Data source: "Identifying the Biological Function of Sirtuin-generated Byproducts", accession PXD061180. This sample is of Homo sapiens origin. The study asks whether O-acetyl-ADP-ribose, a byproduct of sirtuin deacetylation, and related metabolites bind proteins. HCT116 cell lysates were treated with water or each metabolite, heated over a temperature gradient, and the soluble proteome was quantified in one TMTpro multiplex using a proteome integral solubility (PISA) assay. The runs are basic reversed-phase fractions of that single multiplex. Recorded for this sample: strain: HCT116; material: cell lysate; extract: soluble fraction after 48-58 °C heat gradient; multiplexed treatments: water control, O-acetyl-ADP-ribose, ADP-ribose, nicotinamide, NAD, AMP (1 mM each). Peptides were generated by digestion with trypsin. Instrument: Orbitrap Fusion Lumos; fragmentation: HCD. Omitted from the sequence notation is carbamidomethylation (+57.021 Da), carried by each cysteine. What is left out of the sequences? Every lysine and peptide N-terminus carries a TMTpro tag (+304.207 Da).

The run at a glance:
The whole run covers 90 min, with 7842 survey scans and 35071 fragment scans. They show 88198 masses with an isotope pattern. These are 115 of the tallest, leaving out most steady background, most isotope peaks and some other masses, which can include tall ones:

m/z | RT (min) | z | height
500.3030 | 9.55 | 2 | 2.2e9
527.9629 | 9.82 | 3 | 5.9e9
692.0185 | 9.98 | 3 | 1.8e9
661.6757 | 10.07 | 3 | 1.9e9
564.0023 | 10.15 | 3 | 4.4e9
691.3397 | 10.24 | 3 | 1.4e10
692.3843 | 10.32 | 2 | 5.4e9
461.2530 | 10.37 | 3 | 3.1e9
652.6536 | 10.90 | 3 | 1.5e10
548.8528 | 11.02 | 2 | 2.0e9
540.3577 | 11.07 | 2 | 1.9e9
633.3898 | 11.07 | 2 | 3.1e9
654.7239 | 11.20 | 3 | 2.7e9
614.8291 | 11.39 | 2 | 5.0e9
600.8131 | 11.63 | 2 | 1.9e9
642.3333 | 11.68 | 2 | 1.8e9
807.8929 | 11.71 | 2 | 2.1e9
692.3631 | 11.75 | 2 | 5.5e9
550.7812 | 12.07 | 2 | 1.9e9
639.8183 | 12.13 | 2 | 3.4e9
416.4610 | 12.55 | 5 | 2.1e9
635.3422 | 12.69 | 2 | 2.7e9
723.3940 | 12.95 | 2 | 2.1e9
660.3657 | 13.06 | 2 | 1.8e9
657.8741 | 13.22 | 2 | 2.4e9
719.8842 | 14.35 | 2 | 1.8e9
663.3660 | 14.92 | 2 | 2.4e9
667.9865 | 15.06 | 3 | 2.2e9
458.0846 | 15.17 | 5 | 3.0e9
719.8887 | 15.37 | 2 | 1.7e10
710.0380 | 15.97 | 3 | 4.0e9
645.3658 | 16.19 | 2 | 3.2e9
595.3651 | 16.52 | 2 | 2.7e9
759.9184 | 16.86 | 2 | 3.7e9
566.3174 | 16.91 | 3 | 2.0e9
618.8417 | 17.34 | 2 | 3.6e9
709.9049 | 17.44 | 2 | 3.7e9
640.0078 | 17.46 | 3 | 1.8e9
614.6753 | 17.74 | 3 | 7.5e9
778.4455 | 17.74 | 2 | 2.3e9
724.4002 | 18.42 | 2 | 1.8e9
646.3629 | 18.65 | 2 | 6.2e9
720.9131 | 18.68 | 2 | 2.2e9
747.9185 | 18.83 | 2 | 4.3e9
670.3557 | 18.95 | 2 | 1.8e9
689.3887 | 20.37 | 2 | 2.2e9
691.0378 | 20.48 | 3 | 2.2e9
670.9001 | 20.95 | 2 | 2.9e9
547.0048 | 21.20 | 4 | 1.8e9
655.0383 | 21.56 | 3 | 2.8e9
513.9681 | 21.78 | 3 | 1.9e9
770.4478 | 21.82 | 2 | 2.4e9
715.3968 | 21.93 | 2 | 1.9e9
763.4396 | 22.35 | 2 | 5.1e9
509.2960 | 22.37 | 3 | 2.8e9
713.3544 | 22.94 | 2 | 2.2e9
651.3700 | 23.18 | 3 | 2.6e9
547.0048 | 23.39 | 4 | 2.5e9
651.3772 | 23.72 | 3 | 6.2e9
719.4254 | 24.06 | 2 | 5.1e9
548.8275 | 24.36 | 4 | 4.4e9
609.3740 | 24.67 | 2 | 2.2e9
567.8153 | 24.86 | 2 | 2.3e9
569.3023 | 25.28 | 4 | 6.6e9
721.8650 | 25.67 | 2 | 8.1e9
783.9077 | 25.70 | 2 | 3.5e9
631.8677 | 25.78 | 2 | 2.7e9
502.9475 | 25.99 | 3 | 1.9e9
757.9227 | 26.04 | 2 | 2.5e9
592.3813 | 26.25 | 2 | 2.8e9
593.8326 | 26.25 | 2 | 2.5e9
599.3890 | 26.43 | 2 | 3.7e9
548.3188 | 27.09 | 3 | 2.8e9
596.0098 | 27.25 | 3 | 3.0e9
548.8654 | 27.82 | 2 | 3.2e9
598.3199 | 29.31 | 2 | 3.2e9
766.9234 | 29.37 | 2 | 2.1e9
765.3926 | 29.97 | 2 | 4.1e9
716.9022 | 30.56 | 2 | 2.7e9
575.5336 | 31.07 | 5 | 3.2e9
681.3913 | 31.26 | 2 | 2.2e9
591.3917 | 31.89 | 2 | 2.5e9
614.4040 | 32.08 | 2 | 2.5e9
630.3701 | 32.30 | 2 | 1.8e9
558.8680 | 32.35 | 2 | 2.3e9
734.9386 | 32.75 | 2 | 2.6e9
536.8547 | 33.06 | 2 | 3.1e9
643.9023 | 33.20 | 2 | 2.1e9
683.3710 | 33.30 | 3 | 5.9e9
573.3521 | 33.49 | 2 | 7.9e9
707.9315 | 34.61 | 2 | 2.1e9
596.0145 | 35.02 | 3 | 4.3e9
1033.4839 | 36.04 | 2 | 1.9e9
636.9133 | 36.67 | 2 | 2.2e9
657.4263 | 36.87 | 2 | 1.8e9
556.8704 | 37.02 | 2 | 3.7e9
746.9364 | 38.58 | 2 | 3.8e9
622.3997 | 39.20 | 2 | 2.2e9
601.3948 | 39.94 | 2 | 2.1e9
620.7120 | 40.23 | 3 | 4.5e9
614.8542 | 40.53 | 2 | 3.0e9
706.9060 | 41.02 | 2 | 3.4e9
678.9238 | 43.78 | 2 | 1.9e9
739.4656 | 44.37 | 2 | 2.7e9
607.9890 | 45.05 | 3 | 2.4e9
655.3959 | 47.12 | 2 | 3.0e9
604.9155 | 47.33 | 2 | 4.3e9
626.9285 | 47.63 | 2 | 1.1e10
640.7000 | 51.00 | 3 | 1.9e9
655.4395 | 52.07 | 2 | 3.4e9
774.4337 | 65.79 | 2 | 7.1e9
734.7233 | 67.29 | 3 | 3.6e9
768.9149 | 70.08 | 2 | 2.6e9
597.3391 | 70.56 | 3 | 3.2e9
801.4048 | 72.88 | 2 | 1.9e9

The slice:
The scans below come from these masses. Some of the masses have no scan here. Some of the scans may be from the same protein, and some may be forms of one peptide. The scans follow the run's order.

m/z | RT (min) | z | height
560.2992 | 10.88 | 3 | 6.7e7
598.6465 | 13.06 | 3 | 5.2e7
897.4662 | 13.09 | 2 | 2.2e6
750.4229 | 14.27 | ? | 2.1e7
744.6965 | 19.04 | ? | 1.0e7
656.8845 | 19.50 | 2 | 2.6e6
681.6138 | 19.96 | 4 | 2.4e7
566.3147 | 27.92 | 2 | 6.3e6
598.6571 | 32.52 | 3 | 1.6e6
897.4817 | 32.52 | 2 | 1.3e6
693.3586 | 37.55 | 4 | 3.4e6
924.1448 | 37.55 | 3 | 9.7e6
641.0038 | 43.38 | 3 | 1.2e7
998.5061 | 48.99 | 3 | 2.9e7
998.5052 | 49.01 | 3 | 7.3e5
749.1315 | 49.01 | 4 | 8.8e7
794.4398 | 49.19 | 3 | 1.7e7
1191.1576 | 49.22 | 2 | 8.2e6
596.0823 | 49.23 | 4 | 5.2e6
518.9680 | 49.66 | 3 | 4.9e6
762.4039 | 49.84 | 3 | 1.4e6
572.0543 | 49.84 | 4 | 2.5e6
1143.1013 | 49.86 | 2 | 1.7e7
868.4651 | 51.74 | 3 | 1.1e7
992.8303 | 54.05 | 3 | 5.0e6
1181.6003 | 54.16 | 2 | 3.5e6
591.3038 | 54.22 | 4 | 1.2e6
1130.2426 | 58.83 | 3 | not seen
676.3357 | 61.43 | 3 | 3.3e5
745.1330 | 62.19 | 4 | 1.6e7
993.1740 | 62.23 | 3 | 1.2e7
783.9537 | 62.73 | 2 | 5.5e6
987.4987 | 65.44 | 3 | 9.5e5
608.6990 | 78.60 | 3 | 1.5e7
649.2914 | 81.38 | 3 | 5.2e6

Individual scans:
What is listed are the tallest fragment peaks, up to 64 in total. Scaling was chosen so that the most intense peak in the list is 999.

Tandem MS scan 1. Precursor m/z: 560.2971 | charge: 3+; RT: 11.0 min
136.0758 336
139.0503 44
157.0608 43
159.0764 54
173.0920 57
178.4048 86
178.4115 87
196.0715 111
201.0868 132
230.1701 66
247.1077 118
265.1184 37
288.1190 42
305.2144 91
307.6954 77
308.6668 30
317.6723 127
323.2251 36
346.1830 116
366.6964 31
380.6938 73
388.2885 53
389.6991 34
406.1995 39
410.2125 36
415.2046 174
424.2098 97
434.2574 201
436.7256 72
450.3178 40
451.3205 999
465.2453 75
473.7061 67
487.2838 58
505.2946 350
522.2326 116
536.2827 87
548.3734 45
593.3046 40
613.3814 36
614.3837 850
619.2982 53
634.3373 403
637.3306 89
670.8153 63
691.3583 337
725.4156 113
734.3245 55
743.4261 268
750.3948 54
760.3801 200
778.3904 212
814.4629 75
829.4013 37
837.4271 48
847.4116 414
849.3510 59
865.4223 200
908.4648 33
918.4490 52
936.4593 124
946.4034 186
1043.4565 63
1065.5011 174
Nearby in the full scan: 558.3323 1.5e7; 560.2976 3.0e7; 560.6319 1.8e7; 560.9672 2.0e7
Identified fragments:
y1	451.32
y2	614.38
y2++	307.70
y3	743.43
y4	814.46
b1	434.26
b2	505.29
b3	634.34
b4	691.36
b5	778.39
b6	865.42
b7	936.46
b8	1065.50
y3-H2O	725.42
b2-H2O	487.28
b5-H2O	760.38
b6-H2O	847.41
b7-H2O	918.45
a5	750.39
a6	837.43
a7	908.46
int(SA)	159.08
int(AE-CO)	173.09
int(AE)	201.09
int(SAE)	288.12
Imm-Y	136.08
tag ion	305.21
Top candidate: EAEGSSAEYK
Match confidence: 0.99
From: Nuclear autoantigenic sperm protein (NASP, P49321)

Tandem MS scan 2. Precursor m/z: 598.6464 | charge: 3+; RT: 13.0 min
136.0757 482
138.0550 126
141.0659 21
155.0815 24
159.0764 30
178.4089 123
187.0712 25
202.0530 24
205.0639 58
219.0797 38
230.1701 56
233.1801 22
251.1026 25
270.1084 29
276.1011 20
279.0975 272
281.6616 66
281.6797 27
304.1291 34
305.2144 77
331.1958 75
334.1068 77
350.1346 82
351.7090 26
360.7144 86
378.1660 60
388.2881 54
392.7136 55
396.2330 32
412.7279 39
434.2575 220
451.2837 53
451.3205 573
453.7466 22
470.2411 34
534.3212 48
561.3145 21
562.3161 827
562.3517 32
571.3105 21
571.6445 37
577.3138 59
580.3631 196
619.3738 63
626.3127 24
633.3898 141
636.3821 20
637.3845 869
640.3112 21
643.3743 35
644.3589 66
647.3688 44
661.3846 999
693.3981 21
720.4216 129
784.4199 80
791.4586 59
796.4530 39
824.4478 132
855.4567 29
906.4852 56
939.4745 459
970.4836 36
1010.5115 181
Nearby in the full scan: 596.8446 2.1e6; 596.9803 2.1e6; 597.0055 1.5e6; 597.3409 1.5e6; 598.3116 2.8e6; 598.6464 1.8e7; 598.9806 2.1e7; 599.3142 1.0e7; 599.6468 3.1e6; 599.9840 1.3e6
Identified fragments:
y1	451.32
y2	580.36
y3	637.38
y4	784.42
y4++	392.71
y5	855.46
y6	970.48
b1	434.26
b2	562.32
b3	661.38
b4	824.45
b5	939.47
b6	1010.51
y2-H2O	562.35
y2-H2O++	281.68
y3-H2O	619.37
y4-CH4SO	720.42
y4-CH4SO++	360.71
y5-CH4SO	791.46
y6-CH4SO	906.49
b3-H2O	643.37
b3-NH3	644.36
a2	534.32
a3	633.39
a4	796.45
parent-CH4SO+++	577.31
int(DA-CO)	159.08
int(DA)	187.07
int(M(+15.99)G)	205.06
int(AM(+15.99))	219.08
int(YD-CO)	251.10
int(AM(+15.99)G)	276.10
int(YD)	279.10
int(DAM(+15.99))	334.11
int(YDA)	350.13
int(VYD)	378.17
Imm-Y	136.08
tag ion	305.21
Top candidate: EQVYDAM(+15.99)GEK
Match confidence: 0.99
From: Nuclear autoantigenic sperm protein (NASP, P49321)

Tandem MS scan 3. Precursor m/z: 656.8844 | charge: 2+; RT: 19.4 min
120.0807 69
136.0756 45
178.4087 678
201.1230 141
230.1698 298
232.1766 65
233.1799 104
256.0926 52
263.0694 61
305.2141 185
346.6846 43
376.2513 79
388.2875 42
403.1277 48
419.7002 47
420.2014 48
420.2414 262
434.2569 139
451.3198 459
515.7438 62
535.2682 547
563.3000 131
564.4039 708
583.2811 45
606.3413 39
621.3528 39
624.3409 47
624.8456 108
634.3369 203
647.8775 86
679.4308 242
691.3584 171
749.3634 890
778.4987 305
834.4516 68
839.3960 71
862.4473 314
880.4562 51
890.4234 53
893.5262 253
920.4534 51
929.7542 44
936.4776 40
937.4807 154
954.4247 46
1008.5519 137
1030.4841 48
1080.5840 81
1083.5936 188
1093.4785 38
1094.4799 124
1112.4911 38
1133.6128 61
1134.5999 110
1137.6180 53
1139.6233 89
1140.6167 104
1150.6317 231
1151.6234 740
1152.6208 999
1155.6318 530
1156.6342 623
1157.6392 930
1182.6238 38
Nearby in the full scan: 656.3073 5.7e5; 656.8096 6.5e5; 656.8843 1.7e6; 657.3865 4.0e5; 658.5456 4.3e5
Identified fragments: nothing assigned
Top candidate: unknown

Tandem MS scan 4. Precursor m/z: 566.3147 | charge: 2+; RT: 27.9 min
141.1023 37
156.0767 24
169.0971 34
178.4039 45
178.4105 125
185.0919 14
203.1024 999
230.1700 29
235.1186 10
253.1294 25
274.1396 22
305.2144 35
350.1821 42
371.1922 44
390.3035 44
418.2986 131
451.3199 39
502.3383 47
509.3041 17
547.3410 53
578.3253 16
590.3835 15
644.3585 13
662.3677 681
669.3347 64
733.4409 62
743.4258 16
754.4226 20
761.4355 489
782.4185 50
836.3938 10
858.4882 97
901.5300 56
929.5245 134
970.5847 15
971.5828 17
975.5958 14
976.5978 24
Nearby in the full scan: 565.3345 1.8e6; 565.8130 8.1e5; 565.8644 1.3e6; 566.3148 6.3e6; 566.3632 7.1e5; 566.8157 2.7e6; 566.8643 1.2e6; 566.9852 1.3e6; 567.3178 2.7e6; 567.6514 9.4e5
Identified fragments:
y2	203.10
y3	274.14
y4	371.19
b1	418.30
b2	547.34
b3	662.37
b4	761.44
b5	858.49
b6	929.52
y2-H2O	185.09
b3-H2O	644.36
b4-H2O	743.43
a1	390.30
a4	733.44
a6	901.53
int(PA-CO)	141.10
int(PA)	169.10
tag ion	305.21
Top candidate: IEDVPAPS
Match confidence: 0.99
From: Nuclear autoantigenic sperm protein (NASP, P49321)

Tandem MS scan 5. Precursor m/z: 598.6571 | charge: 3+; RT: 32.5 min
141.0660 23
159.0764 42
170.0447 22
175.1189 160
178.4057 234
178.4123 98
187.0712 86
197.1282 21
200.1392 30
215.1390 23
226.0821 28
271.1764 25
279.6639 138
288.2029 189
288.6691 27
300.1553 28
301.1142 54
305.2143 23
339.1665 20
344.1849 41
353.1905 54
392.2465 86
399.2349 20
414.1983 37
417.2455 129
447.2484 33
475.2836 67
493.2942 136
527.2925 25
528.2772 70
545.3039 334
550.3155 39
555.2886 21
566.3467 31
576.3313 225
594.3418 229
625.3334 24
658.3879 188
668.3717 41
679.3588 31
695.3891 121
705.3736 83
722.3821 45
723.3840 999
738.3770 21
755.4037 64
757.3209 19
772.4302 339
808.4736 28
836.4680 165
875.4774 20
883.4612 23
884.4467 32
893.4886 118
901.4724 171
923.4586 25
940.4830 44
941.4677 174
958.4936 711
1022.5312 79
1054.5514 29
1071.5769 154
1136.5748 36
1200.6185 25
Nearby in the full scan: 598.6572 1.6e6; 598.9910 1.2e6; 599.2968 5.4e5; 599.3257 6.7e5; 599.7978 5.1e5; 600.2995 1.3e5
Identified fragments:
y1	175.12
y2	288.20
y3	417.25
y4	545.30
y5	658.39
y6	772.43
y7	901.47
y8	958.49
y9	1071.58
y10	1200.62
b1	392.25
b2	493.29
b3	594.34
b4	723.38
b5	836.47
b6	893.49
b7	1022.53
b8	1136.57
y2-NH3	271.18
y3-H2O	399.23
y4-H2O	527.29
y4-NH3	528.28
y6-NH3	755.40
y7-H2O	883.46
y7-NH3	884.45
y8-H2O	940.48
y8-NH3	941.47
y9-NH3	1054.55
b2-H2O	475.28
b3-H2O	576.33
b4-H2O	705.37
b6-H2O	875.48
a3	566.35
a4	695.39
a5	808.47
int(GE-CO)	159.08
int(GE)	187.07
int(ELG)	300.16
int(GEN)	301.11
int(LGEN)	414.20
tag ion	305.21
Top candidate: STTELGENLQELR
Match confidence: 0.99
From: Utrophin (UTRN, P46939)

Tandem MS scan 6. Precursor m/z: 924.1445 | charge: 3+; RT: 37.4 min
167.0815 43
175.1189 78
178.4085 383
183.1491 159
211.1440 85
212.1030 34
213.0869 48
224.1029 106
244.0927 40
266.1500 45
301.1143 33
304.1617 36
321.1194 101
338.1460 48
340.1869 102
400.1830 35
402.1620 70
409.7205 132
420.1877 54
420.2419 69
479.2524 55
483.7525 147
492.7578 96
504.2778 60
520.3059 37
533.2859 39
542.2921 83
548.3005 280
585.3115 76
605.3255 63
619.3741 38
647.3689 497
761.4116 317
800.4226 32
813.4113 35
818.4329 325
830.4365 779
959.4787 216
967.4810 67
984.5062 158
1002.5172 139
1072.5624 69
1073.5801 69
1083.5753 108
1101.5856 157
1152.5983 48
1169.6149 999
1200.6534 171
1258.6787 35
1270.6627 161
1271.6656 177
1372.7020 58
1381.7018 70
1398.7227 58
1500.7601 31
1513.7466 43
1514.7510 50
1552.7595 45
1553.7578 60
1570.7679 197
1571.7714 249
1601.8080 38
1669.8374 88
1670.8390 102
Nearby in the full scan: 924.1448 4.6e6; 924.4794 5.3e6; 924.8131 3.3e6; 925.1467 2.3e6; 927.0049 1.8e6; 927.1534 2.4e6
Identified fragments:
y1	175.12
y2	304.16
y4	504.28
y5	605.33
y7	830.44
y8	959.48
y9	1072.56
y10	1169.61
y10++	585.31
y11	1270.66
y12	1398.72
y13	1513.75
y14	1570.77
y15	1669.84
b1	420.24
b3	548.30
b4	647.37
b5	761.41
b6	818.43
b8	1002.52
b9	1101.59
b10	1200.65
b12	1372.70
b13	1500.76
b14	1601.81
y7-NH3	813.41
y10-NH3	1152.60
y12-NH3	1381.70
y14-H2O	1552.76
b6-H2O	800.42
b8-H2O	984.51
b9-H2O	1083.58
a3	520.31
a4	619.37
int(PI-CO)	183.15
int(PI)	211.14
int(DQ)	244.09
int(GDQ)	301.11
int(PIE)	340.19
int(VGDQ)	400.18
int(GDQT)	402.16
y11 M+1	1271.67
y13 M+1	1514.75
y14-H2O M+1	1553.76
y14 M+1	1571.77
y15 M+1	1670.84
Top candidate: DGAVNGPSVVGDQTPIEPQTSIER
Match confidence: 0.99
From: Nuclear autoantigenic sperm protein (NASP, P49321)

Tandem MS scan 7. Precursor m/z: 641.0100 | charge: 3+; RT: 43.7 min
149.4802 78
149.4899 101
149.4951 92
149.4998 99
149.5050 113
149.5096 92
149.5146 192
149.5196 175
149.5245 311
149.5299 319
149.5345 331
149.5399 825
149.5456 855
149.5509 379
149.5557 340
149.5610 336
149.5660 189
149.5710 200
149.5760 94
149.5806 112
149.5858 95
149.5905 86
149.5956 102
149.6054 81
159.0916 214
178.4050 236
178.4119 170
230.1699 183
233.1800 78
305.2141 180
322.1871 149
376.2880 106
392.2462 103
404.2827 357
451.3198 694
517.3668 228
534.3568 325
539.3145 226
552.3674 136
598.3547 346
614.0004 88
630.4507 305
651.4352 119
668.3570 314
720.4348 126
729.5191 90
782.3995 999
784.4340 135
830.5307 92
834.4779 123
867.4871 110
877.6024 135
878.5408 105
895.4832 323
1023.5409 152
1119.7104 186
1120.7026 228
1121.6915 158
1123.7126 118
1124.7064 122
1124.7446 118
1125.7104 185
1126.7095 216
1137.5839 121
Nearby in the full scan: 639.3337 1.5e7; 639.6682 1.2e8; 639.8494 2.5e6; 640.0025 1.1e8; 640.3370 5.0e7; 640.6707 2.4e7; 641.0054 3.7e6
Identified fragments:
y1	451.32
y2	598.35
y3	784.43
b1	392.25
b2	539.31
b3	668.36
b4	782.40
b5	895.48
b6	1023.54
b7	1137.58
y2-CH4SO	534.36
y3-CH4SO	720.43
y4-CH4SO	834.48
a5	867.49
Imm-W	159.09
tag ion	305.21
Top candidate: SFENIQNWM(+15.99)K
Match confidence: 0.99
From: Ras-related protein Rab-13 (RAB13, P51153)

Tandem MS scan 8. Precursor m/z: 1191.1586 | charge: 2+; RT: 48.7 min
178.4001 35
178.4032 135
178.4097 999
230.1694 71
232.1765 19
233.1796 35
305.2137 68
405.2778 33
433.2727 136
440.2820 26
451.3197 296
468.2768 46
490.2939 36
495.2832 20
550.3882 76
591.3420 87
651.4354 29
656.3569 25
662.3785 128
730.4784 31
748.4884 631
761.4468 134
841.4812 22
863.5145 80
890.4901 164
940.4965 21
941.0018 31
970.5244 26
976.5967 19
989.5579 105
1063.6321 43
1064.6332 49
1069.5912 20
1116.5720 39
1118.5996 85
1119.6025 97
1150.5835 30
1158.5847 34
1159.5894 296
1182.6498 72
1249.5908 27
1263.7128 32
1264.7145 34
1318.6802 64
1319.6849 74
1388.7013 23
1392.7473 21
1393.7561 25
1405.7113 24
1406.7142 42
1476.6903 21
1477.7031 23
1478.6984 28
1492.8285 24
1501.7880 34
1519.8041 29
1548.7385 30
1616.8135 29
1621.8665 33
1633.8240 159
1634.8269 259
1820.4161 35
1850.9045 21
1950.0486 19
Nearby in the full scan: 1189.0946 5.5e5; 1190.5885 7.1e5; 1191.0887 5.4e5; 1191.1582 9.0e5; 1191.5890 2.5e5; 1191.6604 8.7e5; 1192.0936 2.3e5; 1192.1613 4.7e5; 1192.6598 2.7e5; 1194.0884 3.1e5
Identified fragments:
y1	451.32
y2	550.39
y3	651.44
y4	748.49
y5	863.51
y6	976.60
y7	1063.63
y9	1263.71
y10	1392.75
b1	433.27
b2	490.29
b3	591.34
b4	662.38
b5	761.45
b6	890.49
b7	989.56
b8	1118.60
b10	1318.68
b11	1405.71
b13	1633.82
y4-H2O	730.48
a1	405.28
parent-NH3++	1182.65
tag ion	305.21
y7 M+1	1064.63
b8 M+1	1119.60
y9 M+1	1264.71
b10 M+1	1319.68
y10 M+1	1393.76
b13 M+1	1634.83
Top candidate: QGTAVEVEAESLDPTVK
Match confidence: 0.99
From: Nuclear autoantigenic sperm protein (NASP, P49321)

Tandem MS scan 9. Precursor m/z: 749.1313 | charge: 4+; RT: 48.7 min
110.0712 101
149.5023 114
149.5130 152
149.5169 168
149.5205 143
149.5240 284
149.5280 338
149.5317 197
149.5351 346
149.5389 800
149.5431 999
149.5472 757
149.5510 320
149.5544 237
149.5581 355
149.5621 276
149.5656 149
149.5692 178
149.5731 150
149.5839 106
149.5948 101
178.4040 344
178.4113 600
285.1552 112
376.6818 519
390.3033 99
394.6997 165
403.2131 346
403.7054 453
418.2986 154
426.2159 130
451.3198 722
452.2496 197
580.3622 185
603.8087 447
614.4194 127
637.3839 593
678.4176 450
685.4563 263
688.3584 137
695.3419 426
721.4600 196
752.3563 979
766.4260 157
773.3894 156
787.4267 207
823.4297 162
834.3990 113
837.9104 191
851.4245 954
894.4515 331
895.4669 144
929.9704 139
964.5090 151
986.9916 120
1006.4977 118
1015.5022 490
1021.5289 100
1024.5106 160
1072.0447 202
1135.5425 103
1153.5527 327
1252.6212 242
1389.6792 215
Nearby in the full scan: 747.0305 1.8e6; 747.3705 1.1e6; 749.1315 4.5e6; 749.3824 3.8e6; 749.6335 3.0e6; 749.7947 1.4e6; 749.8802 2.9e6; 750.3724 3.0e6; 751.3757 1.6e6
Identified fragments:
y1	451.32
y2	580.36
y3	637.38
y4	766.43
y5	895.47
y6	1024.51
y7	1153.55
y8	1252.62
y9	1389.68
y11++	773.39
y12++	837.91
y13++	894.45
y14++	929.97
y15++	986.99
y16++	1015.50
y17++	1072.04
b1	452.25
b4	752.36
b5	851.42
b6	964.51
b7	1021.53
y6-H2O	1006.50
y7-H2O	1135.54
b4-CH4SO	688.36
b5-CH4SO	787.43
b5-NH3	834.40
a5	823.43
int(LGN)	285.16
Imm-H	110.07
Top candidate: M(+15.99)ENGVLGNALEGVHVEEEEGEK
Match confidence: 0.99
From: Nuclear autoantigenic sperm protein (NASP, P49321)

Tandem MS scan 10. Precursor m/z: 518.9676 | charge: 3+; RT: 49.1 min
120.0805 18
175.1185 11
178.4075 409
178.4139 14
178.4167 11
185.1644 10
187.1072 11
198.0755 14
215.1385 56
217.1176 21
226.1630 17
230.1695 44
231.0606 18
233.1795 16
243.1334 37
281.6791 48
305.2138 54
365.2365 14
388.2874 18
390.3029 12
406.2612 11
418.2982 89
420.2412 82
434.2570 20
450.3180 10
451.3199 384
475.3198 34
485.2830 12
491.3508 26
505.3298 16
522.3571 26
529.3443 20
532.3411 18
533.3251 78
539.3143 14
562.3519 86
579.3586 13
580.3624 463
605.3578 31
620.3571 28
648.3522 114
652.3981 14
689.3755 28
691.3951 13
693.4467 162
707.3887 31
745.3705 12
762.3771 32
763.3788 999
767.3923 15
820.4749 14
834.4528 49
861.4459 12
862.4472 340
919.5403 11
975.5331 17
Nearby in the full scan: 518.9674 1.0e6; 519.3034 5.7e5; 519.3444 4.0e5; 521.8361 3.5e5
Identified fragments:
y1	451.32
y1++	226.16
y2	580.36
y3	693.45
b1	420.24
b2	533.33
b3	648.35
b4	763.38
b5	862.45
b6	975.53
y2-H2O	562.35
y2-H2O++	281.68
b4-H2O	745.37
a2	505.33
a3	620.36
a5	834.45
int(LE-CO)	215.14
int(DD)	231.06
int(LE)	243.13
tag ion	305.21
Top candidate: DLDDVLEK
Match confidence: 0.95
From: Deoxyribonuclease TATDN3 (TATDN3, Q17R31)

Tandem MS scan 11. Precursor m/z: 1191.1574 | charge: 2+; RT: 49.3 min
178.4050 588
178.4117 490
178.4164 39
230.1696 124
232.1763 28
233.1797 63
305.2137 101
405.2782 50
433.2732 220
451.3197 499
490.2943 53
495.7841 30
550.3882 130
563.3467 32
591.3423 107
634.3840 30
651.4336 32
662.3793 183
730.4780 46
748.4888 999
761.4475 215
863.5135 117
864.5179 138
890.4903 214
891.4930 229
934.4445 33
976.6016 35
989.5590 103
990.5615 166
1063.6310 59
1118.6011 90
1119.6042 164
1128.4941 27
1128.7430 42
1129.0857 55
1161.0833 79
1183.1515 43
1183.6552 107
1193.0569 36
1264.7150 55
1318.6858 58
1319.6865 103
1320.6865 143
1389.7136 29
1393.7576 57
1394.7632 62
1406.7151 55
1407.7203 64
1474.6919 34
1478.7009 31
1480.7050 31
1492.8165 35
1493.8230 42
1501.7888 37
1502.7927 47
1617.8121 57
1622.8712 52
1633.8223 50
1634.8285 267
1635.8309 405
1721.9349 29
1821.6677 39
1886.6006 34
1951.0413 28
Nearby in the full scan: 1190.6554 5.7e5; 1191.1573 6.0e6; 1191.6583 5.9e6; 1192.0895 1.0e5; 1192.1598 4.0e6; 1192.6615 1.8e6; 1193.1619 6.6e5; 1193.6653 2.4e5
Same precursor as scan 8. The peaks in common include that scan's b13, y1, y2, y3, y4, y5, y6 and y7.
Identified fragments:
y1	451.32
y2	550.39
y3	651.43
y4	748.49
y5	863.51
y6	976.60
y7	1063.63
b1	433.27
b2	490.29
b3	591.34
b4	662.38
b5	761.45
b6	890.49
b7	989.56
b8	1118.60
b10	1318.69
b13	1633.82
y4-H2O	730.48
a1	405.28
a3	563.35
a4	634.38
tag ion	305.21
b6 M+1	891.49
Top candidate: QGTAVEVEAESLDPTVK
Match confidence: 0.99
From: Nuclear autoantigenic sperm protein (NASP, P49321)

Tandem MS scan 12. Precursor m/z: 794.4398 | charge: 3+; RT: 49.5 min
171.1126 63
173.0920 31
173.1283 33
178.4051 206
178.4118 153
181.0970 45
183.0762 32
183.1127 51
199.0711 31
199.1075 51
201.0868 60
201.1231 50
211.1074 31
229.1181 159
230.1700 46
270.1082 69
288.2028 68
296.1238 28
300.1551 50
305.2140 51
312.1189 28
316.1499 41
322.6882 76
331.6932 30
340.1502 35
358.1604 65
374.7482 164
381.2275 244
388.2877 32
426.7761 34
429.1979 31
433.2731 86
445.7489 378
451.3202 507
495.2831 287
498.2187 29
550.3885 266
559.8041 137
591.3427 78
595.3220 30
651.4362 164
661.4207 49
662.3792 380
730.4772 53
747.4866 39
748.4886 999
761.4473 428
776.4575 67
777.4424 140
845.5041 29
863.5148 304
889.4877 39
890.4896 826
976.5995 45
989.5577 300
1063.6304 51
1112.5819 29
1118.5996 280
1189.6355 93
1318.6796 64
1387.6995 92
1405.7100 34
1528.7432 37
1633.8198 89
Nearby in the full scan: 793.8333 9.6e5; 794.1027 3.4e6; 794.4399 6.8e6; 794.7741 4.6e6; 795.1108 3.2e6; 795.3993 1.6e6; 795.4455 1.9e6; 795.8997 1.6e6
Same neutral mass as scan 11, in a different charge state and at about the same time. Shared peaks include scan 11's b13, y1, y2, y3, y4, y5, y6 and y7.
Identified fragments:
y1	451.32
y2	550.39
y3	651.44
y4	748.49
y4++	374.75
y5	863.51
y6	976.60
y7	1063.63
b1	433.27
b3	591.34
b4	662.38
b5	761.45
b6	890.49
b7	989.56
b8	1118.60
b9	1189.64
b10	1318.68
b11	1405.71
b13	1633.82
y4-H2O	730.48
y5-H2O	845.50
b11-H2O	1387.70
int(AV)	171.11
int(TA)	173.09
int(SL-CO)	173.13
int(PT-H2O)	181.10
int(EA-H2O)	183.08
int(SL-H2O)	183.11
int(PT)	199.11
int(EA)	201.09
int(SL)	201.12
int(VE-H2O)	211.11
int(VE)	229.12
int(AVE)	300.16
int(SLD)	316.15
int(EVE-H2O)	340.15
int(EVE)	358.16
int(EVEA)	429.20
tag ion	305.21
Top candidate: QGTAVEVEAESLDPTVK
Match confidence: 0.99
From: Nuclear autoantigenic sperm protein (NASP, P49321)

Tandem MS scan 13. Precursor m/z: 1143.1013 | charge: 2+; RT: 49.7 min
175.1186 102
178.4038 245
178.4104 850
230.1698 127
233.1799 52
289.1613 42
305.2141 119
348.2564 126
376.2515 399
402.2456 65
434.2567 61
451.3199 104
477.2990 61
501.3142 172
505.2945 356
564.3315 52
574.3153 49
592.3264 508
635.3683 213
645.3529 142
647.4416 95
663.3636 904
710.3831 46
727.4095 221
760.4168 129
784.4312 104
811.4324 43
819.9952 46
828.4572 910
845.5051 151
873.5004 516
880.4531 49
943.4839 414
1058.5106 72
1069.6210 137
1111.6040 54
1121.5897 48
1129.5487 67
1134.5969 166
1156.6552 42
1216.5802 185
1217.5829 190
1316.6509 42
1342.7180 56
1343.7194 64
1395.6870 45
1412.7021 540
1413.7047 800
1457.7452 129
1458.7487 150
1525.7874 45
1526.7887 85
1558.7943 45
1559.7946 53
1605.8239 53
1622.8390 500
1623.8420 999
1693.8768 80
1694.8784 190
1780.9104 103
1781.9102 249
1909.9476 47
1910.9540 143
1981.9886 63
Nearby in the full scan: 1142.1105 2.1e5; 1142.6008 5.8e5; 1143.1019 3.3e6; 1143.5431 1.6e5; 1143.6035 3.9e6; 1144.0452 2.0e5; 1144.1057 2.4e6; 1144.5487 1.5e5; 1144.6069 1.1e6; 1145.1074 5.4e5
Identified fragments:
y1	175.12
y2	289.16
y3	402.25
y4	501.31
y6	727.41
y7	828.46
y8	943.48
y9	1058.51
y10	1129.55
y11	1216.58
y13	1412.70
y14	1525.79
y15	1622.84
y16	1693.88
y17	1780.91
y18	1909.95
b1	376.25
b2	505.29
b3	592.33
b4	663.36
b5	760.42
b6	873.50
b8	1069.62
b9	1156.66
b11	1342.72
b12	1457.75
b13	1558.79
y6-NH3	710.38
y7-NH3	811.43
y13-NH3	1395.69
y15-NH3	1605.82
b3-H2O	574.32
b4-H2O	645.35
a1	348.26
a2	477.30
a3	564.33
a4	635.37
a6	845.51
parent-NH3++	1134.60
tag ion	305.21
y11 M+1	1217.58
b11 M+1	1343.72
y13 M+1	1413.70
b12 M+1	1458.75
b13 M+1	1559.79
Top candidate: AESAPLPVSADDTPEVLNR
Match confidence: 0.99
From: Phosphatidate cytidylyltransferase 2 (CDS2, O95674)

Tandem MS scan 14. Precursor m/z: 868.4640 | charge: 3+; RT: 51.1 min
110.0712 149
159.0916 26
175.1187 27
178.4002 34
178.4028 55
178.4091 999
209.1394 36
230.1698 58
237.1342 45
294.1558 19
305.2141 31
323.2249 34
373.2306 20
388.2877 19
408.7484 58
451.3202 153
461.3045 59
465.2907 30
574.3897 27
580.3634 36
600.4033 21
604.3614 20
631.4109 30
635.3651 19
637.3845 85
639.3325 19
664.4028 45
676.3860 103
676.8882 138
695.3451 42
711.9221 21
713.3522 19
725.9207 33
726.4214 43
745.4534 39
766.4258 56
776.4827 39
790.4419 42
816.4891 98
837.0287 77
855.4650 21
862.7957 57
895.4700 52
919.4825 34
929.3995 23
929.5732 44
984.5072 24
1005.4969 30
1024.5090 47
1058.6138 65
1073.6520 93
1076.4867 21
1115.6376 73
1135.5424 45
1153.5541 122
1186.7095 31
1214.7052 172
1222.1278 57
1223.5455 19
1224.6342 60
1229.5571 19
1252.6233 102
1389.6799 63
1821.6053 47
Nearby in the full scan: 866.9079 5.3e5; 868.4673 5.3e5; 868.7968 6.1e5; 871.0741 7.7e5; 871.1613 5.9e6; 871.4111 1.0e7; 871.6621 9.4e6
Relative to scan 9, the neutral mass is about 390.13 Da lighter. Shared peaks include scan 9's y2, y3, y4, y5, y6, y7, y8 and y9. Shifted by that mass: scan 9's b5 to 461.30 (b2 here), b6 to 574.39 (b3 here), b7 to 631.41 (b4 here).
Identified fragments:
y1	451.32
y2	580.36
y3	637.38
y4	766.43
y5	895.47
y6	1024.51
y7	1153.55
y8	1252.62
y9	1389.68
y9++	695.35
b2	461.30
b3	574.39
b4	631.41
b5	745.45
b6	816.49
b7	929.57
b8	1058.61
b9	1115.64
b10	1214.71
b11++	676.39
b12++	725.92
b13++	790.44
b15++	919.48
y7-H2O	1135.54
a10	1186.71
parent-NH3+++	862.80
int(VH-CO)	209.14
int(VH)	237.13
int(GVH)	294.16
Imm-H	110.07
tag ion	305.21
b11++ M+1	676.89
b12++ M+1	726.42
Top candidate: GVLGNALEGVHVEEEEGEK
Match confidence: 0.99
From: Nuclear autoantigenic sperm protein (NASP, P49321)

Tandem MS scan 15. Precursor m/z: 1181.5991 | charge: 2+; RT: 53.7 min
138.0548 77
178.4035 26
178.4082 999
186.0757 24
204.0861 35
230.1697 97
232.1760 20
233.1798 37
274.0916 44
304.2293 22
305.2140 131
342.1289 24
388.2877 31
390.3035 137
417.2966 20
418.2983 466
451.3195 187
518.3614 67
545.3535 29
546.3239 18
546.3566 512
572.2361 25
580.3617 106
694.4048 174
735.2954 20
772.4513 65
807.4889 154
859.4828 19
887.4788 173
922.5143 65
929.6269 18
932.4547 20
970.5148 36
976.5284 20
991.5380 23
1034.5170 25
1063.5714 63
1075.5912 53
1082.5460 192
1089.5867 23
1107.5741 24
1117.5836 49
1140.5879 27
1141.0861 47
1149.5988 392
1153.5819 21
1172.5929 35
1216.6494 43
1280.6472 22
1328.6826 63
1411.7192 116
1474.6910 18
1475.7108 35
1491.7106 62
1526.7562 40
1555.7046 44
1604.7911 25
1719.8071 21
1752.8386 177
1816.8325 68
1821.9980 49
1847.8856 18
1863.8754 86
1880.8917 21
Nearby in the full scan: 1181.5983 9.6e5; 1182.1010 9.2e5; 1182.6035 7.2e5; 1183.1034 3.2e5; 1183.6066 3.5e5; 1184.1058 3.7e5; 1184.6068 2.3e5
Identified fragments:
y1	451.32
y2	580.36
y3	694.40
y4	807.49
y5	922.51
y6	1082.55
y8	1328.68
y9	1475.71
y12	1816.83
b1	418.30
b2	546.36
b4	772.45
b5	887.48
b6	1034.52
b8	1280.65
b10	1555.70
y9-CH4SO	1411.72
y10-CH4SO	1526.76
y12-CH4SO	1752.84
y13-CH4SO	1880.89
b6-CH4SO	970.51
b7-CH4SO	1117.58
b8-CH4SO	1216.65
b10-CH4SO	1491.71
b11-CH4SO	1604.79
b13-CH4SO	1847.89
a1	390.30
a2	518.36
a5	859.48
parent-CH4SO++	1149.60
parent-H2O++	1172.59
int(PED)	342.13
tag ion	305.21
Top candidate: IQPEDM(+15.99)FVCDINEK
Match confidence: 0.99
From: Methylthioribulose-1-phosphate dehydratase (APIP, Q96GX9)

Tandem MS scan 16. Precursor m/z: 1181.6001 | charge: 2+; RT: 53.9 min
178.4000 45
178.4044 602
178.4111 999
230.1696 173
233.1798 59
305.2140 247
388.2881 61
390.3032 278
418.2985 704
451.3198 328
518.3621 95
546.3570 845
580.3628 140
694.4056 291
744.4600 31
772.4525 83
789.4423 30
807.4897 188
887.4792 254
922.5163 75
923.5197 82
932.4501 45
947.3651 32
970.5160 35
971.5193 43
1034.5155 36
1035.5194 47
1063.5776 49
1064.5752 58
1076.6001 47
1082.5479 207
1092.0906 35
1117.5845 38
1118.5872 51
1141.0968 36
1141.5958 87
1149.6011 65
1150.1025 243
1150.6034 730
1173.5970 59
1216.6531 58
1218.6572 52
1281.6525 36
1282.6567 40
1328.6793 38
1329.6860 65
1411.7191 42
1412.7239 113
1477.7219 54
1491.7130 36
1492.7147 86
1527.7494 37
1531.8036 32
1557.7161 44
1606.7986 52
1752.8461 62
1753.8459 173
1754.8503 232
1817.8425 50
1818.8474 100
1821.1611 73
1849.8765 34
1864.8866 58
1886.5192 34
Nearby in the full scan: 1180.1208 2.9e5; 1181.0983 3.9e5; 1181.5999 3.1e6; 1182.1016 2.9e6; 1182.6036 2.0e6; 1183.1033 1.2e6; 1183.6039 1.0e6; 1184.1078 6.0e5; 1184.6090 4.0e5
The same precursor as scan 15 and at about the same time. Recurring here: scan 15's b6, y1, y2, y3, y4, y5, y6 and y8.
Identified fragments:
y1	451.32
y2	580.36
y3	694.41
y4	807.49
y5	922.52
y6	1082.55
y8	1328.68
b1	418.30
b2	546.36
b4	772.45
b5	887.48
b6	1034.52
y9-CH4SO	1411.72
y12-CH4SO	1752.85
b6-CH4SO	970.52
b7-CH4SO	1117.58
b8-CH4SO	1216.65
b10-CH4SO	1491.71
a1	390.30
a2	518.36
a4	744.46
parent-CH4SO++	1149.60
tag ion	305.21
y5 M+1	923.52
b6-CH4SO M+1	971.52
b7-CH4SO M+1	1118.59
Top candidate: IQPEDM(+15.99)FVCDINEK
Match confidence: 0.99
From: Methylthioribulose-1-phosphate dehydratase (APIP, Q96GX9)

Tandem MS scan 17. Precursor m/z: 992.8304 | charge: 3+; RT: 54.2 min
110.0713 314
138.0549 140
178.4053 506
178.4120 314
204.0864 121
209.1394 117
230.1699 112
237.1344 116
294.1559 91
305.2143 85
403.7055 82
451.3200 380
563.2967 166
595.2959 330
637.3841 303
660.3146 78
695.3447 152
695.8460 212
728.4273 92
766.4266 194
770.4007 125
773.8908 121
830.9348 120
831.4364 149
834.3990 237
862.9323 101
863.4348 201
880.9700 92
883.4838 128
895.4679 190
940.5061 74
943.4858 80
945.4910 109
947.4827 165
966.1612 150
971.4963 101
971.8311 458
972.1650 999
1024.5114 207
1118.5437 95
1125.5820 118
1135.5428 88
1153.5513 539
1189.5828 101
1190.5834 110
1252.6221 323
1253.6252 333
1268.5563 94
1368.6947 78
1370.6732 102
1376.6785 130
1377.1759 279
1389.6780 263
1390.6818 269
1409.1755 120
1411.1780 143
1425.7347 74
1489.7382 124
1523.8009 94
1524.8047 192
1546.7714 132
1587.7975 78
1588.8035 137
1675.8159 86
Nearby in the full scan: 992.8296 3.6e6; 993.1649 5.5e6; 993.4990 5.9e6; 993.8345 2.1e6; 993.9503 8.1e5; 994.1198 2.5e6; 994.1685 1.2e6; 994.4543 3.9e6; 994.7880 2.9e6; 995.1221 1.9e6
Against scan 9, the neutral mass is about 17.03 Da lighter. Recurring here: scan 9's y1, y3, y4, y5, y6, y7, y8 and y9. Moved by the same mass: that scan's b5 to 834.40, b6 to 947.48.
Identified fragments:
y1	451.32
y3	637.38
y4	766.43
y5	895.47
y6	1024.51
y7	1153.55
y8	1252.62
y9	1389.68
y9++	695.34
b5	834.40
b6	947.48
b8	1118.54
b9	1189.58
b13	1587.80
b14++	862.93
y7-H2O	1135.54
b5-CH4SO	770.40
b6-CH4SO	883.48
b7-CH4SO	940.51
b9-CH4SO	1125.58
b13-CH4SO	1523.80
parent-CH4SO+++	971.50
int(GVH)	294.16
Imm-H	110.07
tag ion	305.21
y9++ M+1	695.85
b14++ M+1	863.43
b9 M+1	1190.58
y8 M+1	1253.63
y9 M+1	1390.68
b13 M+1	1588.80
Top candidate: M(+15.99)EN(-17.03)GVLGNALEGVHVEEEEGEK
Match confidence: 0.70
From: Nuclear autoantigenic sperm protein (NASP, P49321), if the peptide is right

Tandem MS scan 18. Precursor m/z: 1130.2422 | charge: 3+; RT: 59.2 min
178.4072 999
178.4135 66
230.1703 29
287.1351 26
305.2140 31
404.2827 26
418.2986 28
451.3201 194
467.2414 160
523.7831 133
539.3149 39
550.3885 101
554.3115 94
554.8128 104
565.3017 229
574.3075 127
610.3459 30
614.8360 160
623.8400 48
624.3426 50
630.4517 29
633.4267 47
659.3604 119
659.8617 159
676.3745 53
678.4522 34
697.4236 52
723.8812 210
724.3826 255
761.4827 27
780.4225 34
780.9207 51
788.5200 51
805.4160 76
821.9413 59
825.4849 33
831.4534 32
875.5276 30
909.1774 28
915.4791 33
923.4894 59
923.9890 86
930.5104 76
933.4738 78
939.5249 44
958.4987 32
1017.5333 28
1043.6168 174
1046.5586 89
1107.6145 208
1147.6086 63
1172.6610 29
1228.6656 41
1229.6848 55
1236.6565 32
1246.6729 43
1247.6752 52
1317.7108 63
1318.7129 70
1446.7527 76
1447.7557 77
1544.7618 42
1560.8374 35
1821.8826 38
Identified fragments:
y1	451.32
y2	550.39
y3	697.42
y4	825.48
y5	939.52
y7	1107.61
y7++	554.31
y8	1236.66
b2	539.31
b3	676.37
b4	805.42
b5	933.47
b5++	467.24
b6	1046.56
b6++	523.78
b7	1147.61
b7++	574.31
b8	1246.67
b8++	623.84
b9	1317.71
b9++	659.36
b10	1446.75
b10++	723.88
b11++	780.42
b14++	923.49
y3-CH4SO	633.43
y4-CH4SO	761.48
y5-CH4SO	875.53
y7-CH4SO	1043.62
y8-CH4SO	1172.66
b7-H2O++	565.30
b8-H2O	1228.67
b8-H2O++	614.84
b12-H2O++	821.94
int(TNA)	287.14
tag ion	305.21
y7++ M+1	554.81
b8++ M+1	624.34
b9++ M+1	659.86
b10++ M+1	724.38
b11++ M+1	780.92
b14++ M+1	923.99
b8 M+1	1247.68
b9 M+1	1318.71
b10 M+1	1447.76
Top candidate: AYHEQLTVAEITNACFEPANQM(+15.99)VK
Match confidence: 0.99
From: Tubulin alpha-1C chain (TUBA1C, Q9BQE3)

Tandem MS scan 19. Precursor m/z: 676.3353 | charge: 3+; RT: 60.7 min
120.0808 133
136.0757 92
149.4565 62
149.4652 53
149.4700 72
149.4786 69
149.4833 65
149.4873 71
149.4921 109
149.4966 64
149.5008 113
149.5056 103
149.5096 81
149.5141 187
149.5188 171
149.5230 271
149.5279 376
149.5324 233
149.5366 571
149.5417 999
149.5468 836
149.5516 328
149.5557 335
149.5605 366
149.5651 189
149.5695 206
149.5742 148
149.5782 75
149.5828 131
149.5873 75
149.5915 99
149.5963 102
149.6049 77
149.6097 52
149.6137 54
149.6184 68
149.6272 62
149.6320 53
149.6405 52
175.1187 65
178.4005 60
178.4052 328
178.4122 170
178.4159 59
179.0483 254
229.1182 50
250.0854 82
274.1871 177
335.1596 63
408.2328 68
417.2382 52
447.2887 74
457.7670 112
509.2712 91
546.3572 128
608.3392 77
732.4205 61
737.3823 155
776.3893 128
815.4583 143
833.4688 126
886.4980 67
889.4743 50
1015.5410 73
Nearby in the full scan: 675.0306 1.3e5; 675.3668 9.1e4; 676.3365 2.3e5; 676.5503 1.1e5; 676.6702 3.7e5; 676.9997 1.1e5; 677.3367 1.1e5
Identified fragments:
y1	179.05
y2	250.09
b2	447.29
b3	546.36
b5	732.42
b6	833.47
b6-H2O	815.46
Top candidate: AAVEGTVEAGATVESTAC
Match confidence: 0.90
From: Nuclear autoantigenic sperm protein (NASP, P49321)

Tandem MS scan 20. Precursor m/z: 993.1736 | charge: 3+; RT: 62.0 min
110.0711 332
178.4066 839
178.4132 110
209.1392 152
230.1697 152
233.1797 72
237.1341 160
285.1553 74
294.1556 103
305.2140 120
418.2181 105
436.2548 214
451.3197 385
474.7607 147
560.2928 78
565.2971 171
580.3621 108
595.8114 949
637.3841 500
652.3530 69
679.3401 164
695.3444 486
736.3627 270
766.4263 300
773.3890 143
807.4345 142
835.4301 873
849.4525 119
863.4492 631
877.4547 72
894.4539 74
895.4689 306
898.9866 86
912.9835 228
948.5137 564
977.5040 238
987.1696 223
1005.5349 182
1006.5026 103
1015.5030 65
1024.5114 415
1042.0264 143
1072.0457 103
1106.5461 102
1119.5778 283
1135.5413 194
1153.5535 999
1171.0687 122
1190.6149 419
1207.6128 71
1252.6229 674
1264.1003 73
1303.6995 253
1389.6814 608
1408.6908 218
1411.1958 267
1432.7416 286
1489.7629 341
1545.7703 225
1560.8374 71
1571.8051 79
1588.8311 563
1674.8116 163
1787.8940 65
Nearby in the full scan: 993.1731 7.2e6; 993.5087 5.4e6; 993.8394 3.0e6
Against scan 9, this peptide measures about 16.00 Da lighter. Recurring here: that scan's y6, y7, y8, y9, y11++, y13++, y16++ and y17++. Shifted by that mass: that scan's b1 to 436.25, b4 to 736.36, b5 to 835.43, b6 to 948.51, b7 to 1005.53.
Identified fragments:
y1	451.32
y2	580.36
y3	637.38
y4	766.43
y5	895.47
y6	1024.51
y7	1153.55
y8	1252.62
y9	1389.68
y9++	695.34
y11	1545.77
y11++	773.39
y12	1674.81
y13	1787.89
y13++	894.45
y16++	1015.50
y17++	1072.05
b1	436.25
b2	565.30
b3	679.34
b4	736.36
b5	835.43
b6	948.51
b7	1005.53
b8	1119.58
b9	1190.61
b10	1303.70
b11	1432.74
b12	1489.76
b13	1588.83
b14++	863.45
b15++	912.98
b16++	977.50
b17++	1042.03
b18++	1106.55
b19++	1171.07
b21++	1264.10
y5-H2O	877.45
y6-H2O	1006.50
y7-H2O	1135.54
b13-NH3	1571.81
a5	807.43
a13	1560.84
parent-H2O+++	987.17
int(VH-CO)	209.14
int(VH)	237.13
int(LGN)	285.16
int(GVH)	294.16
Imm-H	110.07
tag ion	305.21
Top candidate: MENGVLGNALEGVHVEEEEGEK
Match confidence: 0.99
From: Nuclear autoantigenic sperm protein (NASP, P49321)

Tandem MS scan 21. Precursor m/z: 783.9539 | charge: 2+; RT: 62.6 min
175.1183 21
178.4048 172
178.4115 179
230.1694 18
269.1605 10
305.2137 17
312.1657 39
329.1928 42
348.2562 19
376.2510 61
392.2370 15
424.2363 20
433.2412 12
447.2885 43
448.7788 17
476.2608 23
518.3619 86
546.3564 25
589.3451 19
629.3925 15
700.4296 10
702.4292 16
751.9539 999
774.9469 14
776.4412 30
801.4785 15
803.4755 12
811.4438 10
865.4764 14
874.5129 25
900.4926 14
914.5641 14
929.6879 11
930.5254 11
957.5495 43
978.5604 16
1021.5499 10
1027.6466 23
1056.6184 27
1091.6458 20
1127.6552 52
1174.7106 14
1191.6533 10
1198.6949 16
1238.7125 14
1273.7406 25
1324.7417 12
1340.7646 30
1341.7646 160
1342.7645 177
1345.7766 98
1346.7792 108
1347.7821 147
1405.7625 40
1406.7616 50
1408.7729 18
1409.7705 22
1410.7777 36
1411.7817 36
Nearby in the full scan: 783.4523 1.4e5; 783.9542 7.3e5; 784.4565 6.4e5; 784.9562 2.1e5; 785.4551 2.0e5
Identified fragments:
y1	175.12
y3	329.19
y4	476.26
y5	589.35
y6	702.43
y7	803.48
y8	874.51
y9	1021.55
y11	1191.65
b1	376.25
b2	447.29
b3	546.36
b6	865.48
b7	978.56
b8	1091.65
b9	1238.71
y3-NH3	312.17
y9-CH4SO	957.55
y10-CH4SO	1056.62
y11-CH4SO	1127.66
b4-CH4SO	629.39
b5-CH4SO	700.43
b6-CH4SO	801.48
b7-CH4SO	914.56
b8-CH4SO	1027.65
b9-CH4SO	1174.71
a1	348.26
a3	518.36
parent-CH4SO++	751.95
parent-H2O++	774.95
tag ion	305.21
Top candidate: AAVM(+15.99)ATLLFPGR
Match confidence: 0.99
From: Methylthioribulose-1-phosphate dehydratase (APIP, Q96GX9)

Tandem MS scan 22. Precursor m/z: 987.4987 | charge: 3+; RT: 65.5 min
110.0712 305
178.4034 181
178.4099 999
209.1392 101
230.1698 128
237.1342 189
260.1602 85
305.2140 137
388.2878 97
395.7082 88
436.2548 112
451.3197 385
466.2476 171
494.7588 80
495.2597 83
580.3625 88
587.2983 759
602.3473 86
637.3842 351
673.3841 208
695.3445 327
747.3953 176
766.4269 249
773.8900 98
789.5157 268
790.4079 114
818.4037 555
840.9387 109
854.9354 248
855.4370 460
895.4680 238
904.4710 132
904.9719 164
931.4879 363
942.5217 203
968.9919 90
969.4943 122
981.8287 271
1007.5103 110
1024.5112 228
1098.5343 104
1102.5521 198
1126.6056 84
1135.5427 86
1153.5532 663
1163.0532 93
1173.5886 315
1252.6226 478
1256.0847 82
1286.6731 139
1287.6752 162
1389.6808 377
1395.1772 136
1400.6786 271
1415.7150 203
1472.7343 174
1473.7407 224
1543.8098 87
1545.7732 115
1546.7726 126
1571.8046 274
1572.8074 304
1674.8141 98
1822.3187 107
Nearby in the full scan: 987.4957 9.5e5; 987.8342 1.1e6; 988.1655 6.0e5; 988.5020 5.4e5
Relative to scan 20, the neutral mass is about 17.02 Da lighter. Recurring here: that scan's y5, y6, y7, y8, y9, y9++, y11 and y12. Moved by the same mass: that scan's b5 to 818.40, b6 to 931.49, b8 to 1102.55, b9 to 1173.59, b10 to 1286.67.
Identified fragments:
y1	451.32
y2	580.36
y3	637.38
y4	766.43
y5	895.47
y6	1024.51
y7	1153.55
y8	1252.62
y9	1389.68
y9++	695.34
y11	1545.77
y12	1674.81
b1	436.25
b5	818.40
b6	931.49
b8	1102.55
b9	1173.59
b10	1286.67
b11	1415.72
b12	1472.73
b13	1571.80
b14++	854.94
b15++	904.47
b16++	968.99
y7-H2O	1135.54
a5	790.41
a13	1543.81
parent-NH3+++	981.83
int(VH-CO)	209.14
int(VH)	237.13
Imm-H	110.07
tag ion	305.21
b14++ M+1	855.44
b15++ M+1	904.97
b16++ M+1	969.49
b10 M+1	1287.68
b12 M+1	1473.74
y11 M+1	1546.77
b13 M+1	1572.81
Top candidate: MEN(-17.03)GVLGNALEGVHVEEEEGEK
Match confidence: 0.70
From: Nuclear autoantigenic sperm protein (NASP, P49321), if the peptide is right

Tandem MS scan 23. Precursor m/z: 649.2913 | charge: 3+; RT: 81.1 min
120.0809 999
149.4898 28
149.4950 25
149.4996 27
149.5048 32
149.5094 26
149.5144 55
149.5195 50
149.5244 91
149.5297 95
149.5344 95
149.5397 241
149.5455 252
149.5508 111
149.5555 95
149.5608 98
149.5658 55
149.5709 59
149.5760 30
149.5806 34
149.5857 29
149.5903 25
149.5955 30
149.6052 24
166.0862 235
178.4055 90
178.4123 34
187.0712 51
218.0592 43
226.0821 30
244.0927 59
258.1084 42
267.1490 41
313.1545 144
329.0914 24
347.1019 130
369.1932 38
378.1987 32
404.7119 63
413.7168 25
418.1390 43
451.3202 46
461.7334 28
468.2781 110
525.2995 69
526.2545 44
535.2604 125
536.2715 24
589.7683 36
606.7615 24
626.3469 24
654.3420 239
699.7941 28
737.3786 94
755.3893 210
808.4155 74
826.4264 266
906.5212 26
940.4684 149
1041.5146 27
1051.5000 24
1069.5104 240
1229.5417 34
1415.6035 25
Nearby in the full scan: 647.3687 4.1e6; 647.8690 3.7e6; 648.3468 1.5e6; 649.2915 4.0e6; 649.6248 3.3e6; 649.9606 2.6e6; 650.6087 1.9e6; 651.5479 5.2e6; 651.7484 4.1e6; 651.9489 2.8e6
Identified fragments:
y1	166.09
y2	313.15
b1	468.28
b2	525.30
b3	654.34
b4	755.39
b5	826.43
b6	940.47
b7	1069.51
b8	1229.54
b10	1415.60
b4-H2O	737.38
b5-H2O	808.42
b7-H2O	1051.50
a3	626.35
a7	1041.51
int(GE)	187.07
int(CG)	218.06
int(NE-H2O)	226.08
int(NE)	244.09
int(GEA)	258.11
int(ECG-H2O)	329.09
int(ECG)	347.10
int(CGEA)	418.14
Imm-F	120.08
Top candidate: YGETANECGEAFFF
Match confidence: 0.99
From: Nuclear autoantigenic sperm protein (NASP, P49321)

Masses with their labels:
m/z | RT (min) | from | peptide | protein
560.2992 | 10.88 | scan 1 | EAEGSSAEYK | NASP
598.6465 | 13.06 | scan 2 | EQVYDAM(+15.99)GEK | NASP
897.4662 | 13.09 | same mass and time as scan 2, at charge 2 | EQVYDAM(+15.99)GEK | NASP
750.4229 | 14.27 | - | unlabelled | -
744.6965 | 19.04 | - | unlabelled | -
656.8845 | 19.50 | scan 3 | unlabelled | -
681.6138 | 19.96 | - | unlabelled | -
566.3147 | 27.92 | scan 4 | IEDVPAPS | NASP
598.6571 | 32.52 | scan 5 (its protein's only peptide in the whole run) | STTELGENLQELR | UTRN (rests on one peptide)
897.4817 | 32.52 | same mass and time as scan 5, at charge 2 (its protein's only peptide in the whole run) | STTELGENLQELR | UTRN (rests on one peptide)
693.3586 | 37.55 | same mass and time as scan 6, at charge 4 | DGAVNGPSVVGDQTPIEPQTSIER | NASP
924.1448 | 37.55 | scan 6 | DGAVNGPSVVGDQTPIEPQTSIER | NASP
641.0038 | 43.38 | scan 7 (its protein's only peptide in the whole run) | SFENIQNWM(+15.99)K | RAB13 (rests on one peptide)
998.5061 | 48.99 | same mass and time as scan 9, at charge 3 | M(+15.99)ENGVLGNALEGVHVEEEEGEK | NASP
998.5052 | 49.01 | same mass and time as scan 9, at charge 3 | M(+15.99)ENGVLGNALEGVHVEEEEGEK | NASP
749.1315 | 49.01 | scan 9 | M(+15.99)ENGVLGNALEGVHVEEEEGEK | NASP
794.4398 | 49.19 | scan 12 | QGTAVEVEAESLDPTVK | NASP
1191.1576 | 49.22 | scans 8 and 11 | QGTAVEVEAESLDPTVK | NASP
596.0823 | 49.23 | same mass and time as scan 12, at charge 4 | QGTAVEVEAESLDPTVK | NASP
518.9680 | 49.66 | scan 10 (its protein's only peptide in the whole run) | DLDDVLEK | TATDN3 (rests on one peptide)
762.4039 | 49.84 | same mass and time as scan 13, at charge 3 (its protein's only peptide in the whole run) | AESAPLPVSADDTPEVLNR | CDS2 (rests on one peptide)
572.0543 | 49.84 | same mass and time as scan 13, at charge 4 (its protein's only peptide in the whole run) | AESAPLPVSADDTPEVLNR | CDS2 (rests on one peptide)
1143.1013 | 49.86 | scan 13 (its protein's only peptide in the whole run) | AESAPLPVSADDTPEVLNR | CDS2 (rests on one peptide)
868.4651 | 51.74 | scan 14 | GVLGNALEGVHVEEEEGEK | NASP
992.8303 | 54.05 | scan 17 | M(+15.99)EN(-17.03)GVLGNALEGVHVEEEEGEK (uncertain) | NASP, if the peptide is right
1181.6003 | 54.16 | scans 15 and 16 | IQPEDM(+15.99)FVCDINEK | APIP
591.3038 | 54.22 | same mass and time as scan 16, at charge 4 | IQPEDM(+15.99)FVCDINEK | APIP
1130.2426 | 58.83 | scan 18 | AYHEQLTVAEITNACFEPANQM(+15.99)VK | TUBA1C
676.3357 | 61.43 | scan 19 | AAVEGTVEAGATVESTAC | NASP
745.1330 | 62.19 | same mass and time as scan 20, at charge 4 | MENGVLGNALEGVHVEEEEGEK | NASP
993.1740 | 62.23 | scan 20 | MENGVLGNALEGVHVEEEEGEK | NASP
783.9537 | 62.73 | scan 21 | AAVM(+15.99)ATLLFPGR | APIP
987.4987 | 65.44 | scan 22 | MEN(-17.03)GVLGNALEGVHVEEEEGEK (uncertain) | NASP, if the peptide is right
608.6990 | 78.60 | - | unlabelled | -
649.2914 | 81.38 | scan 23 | YGETANECGEAFFF | NASP

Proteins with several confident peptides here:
- Scans 1, 2, 4, 6, 8, 9, 11, 12, 14, 19, 20 and 23: 9 peptides of Nuclear autoantigenic sperm protein (NASP, P49321). These scans cover residues 21-28, 77-90, 101-122, 145-154, 289-305, 377-400, 627-636 and 771-788 of its 788 residues. Scans 17 and 22 may belong here too.
- Scans 15, 16 and 21: 2 peptides of Methylthioribulose-1-phosphate dehydratase (APIP, Q96GX9). These scans cover residues 68-81 and 120-131 of its 242 residues.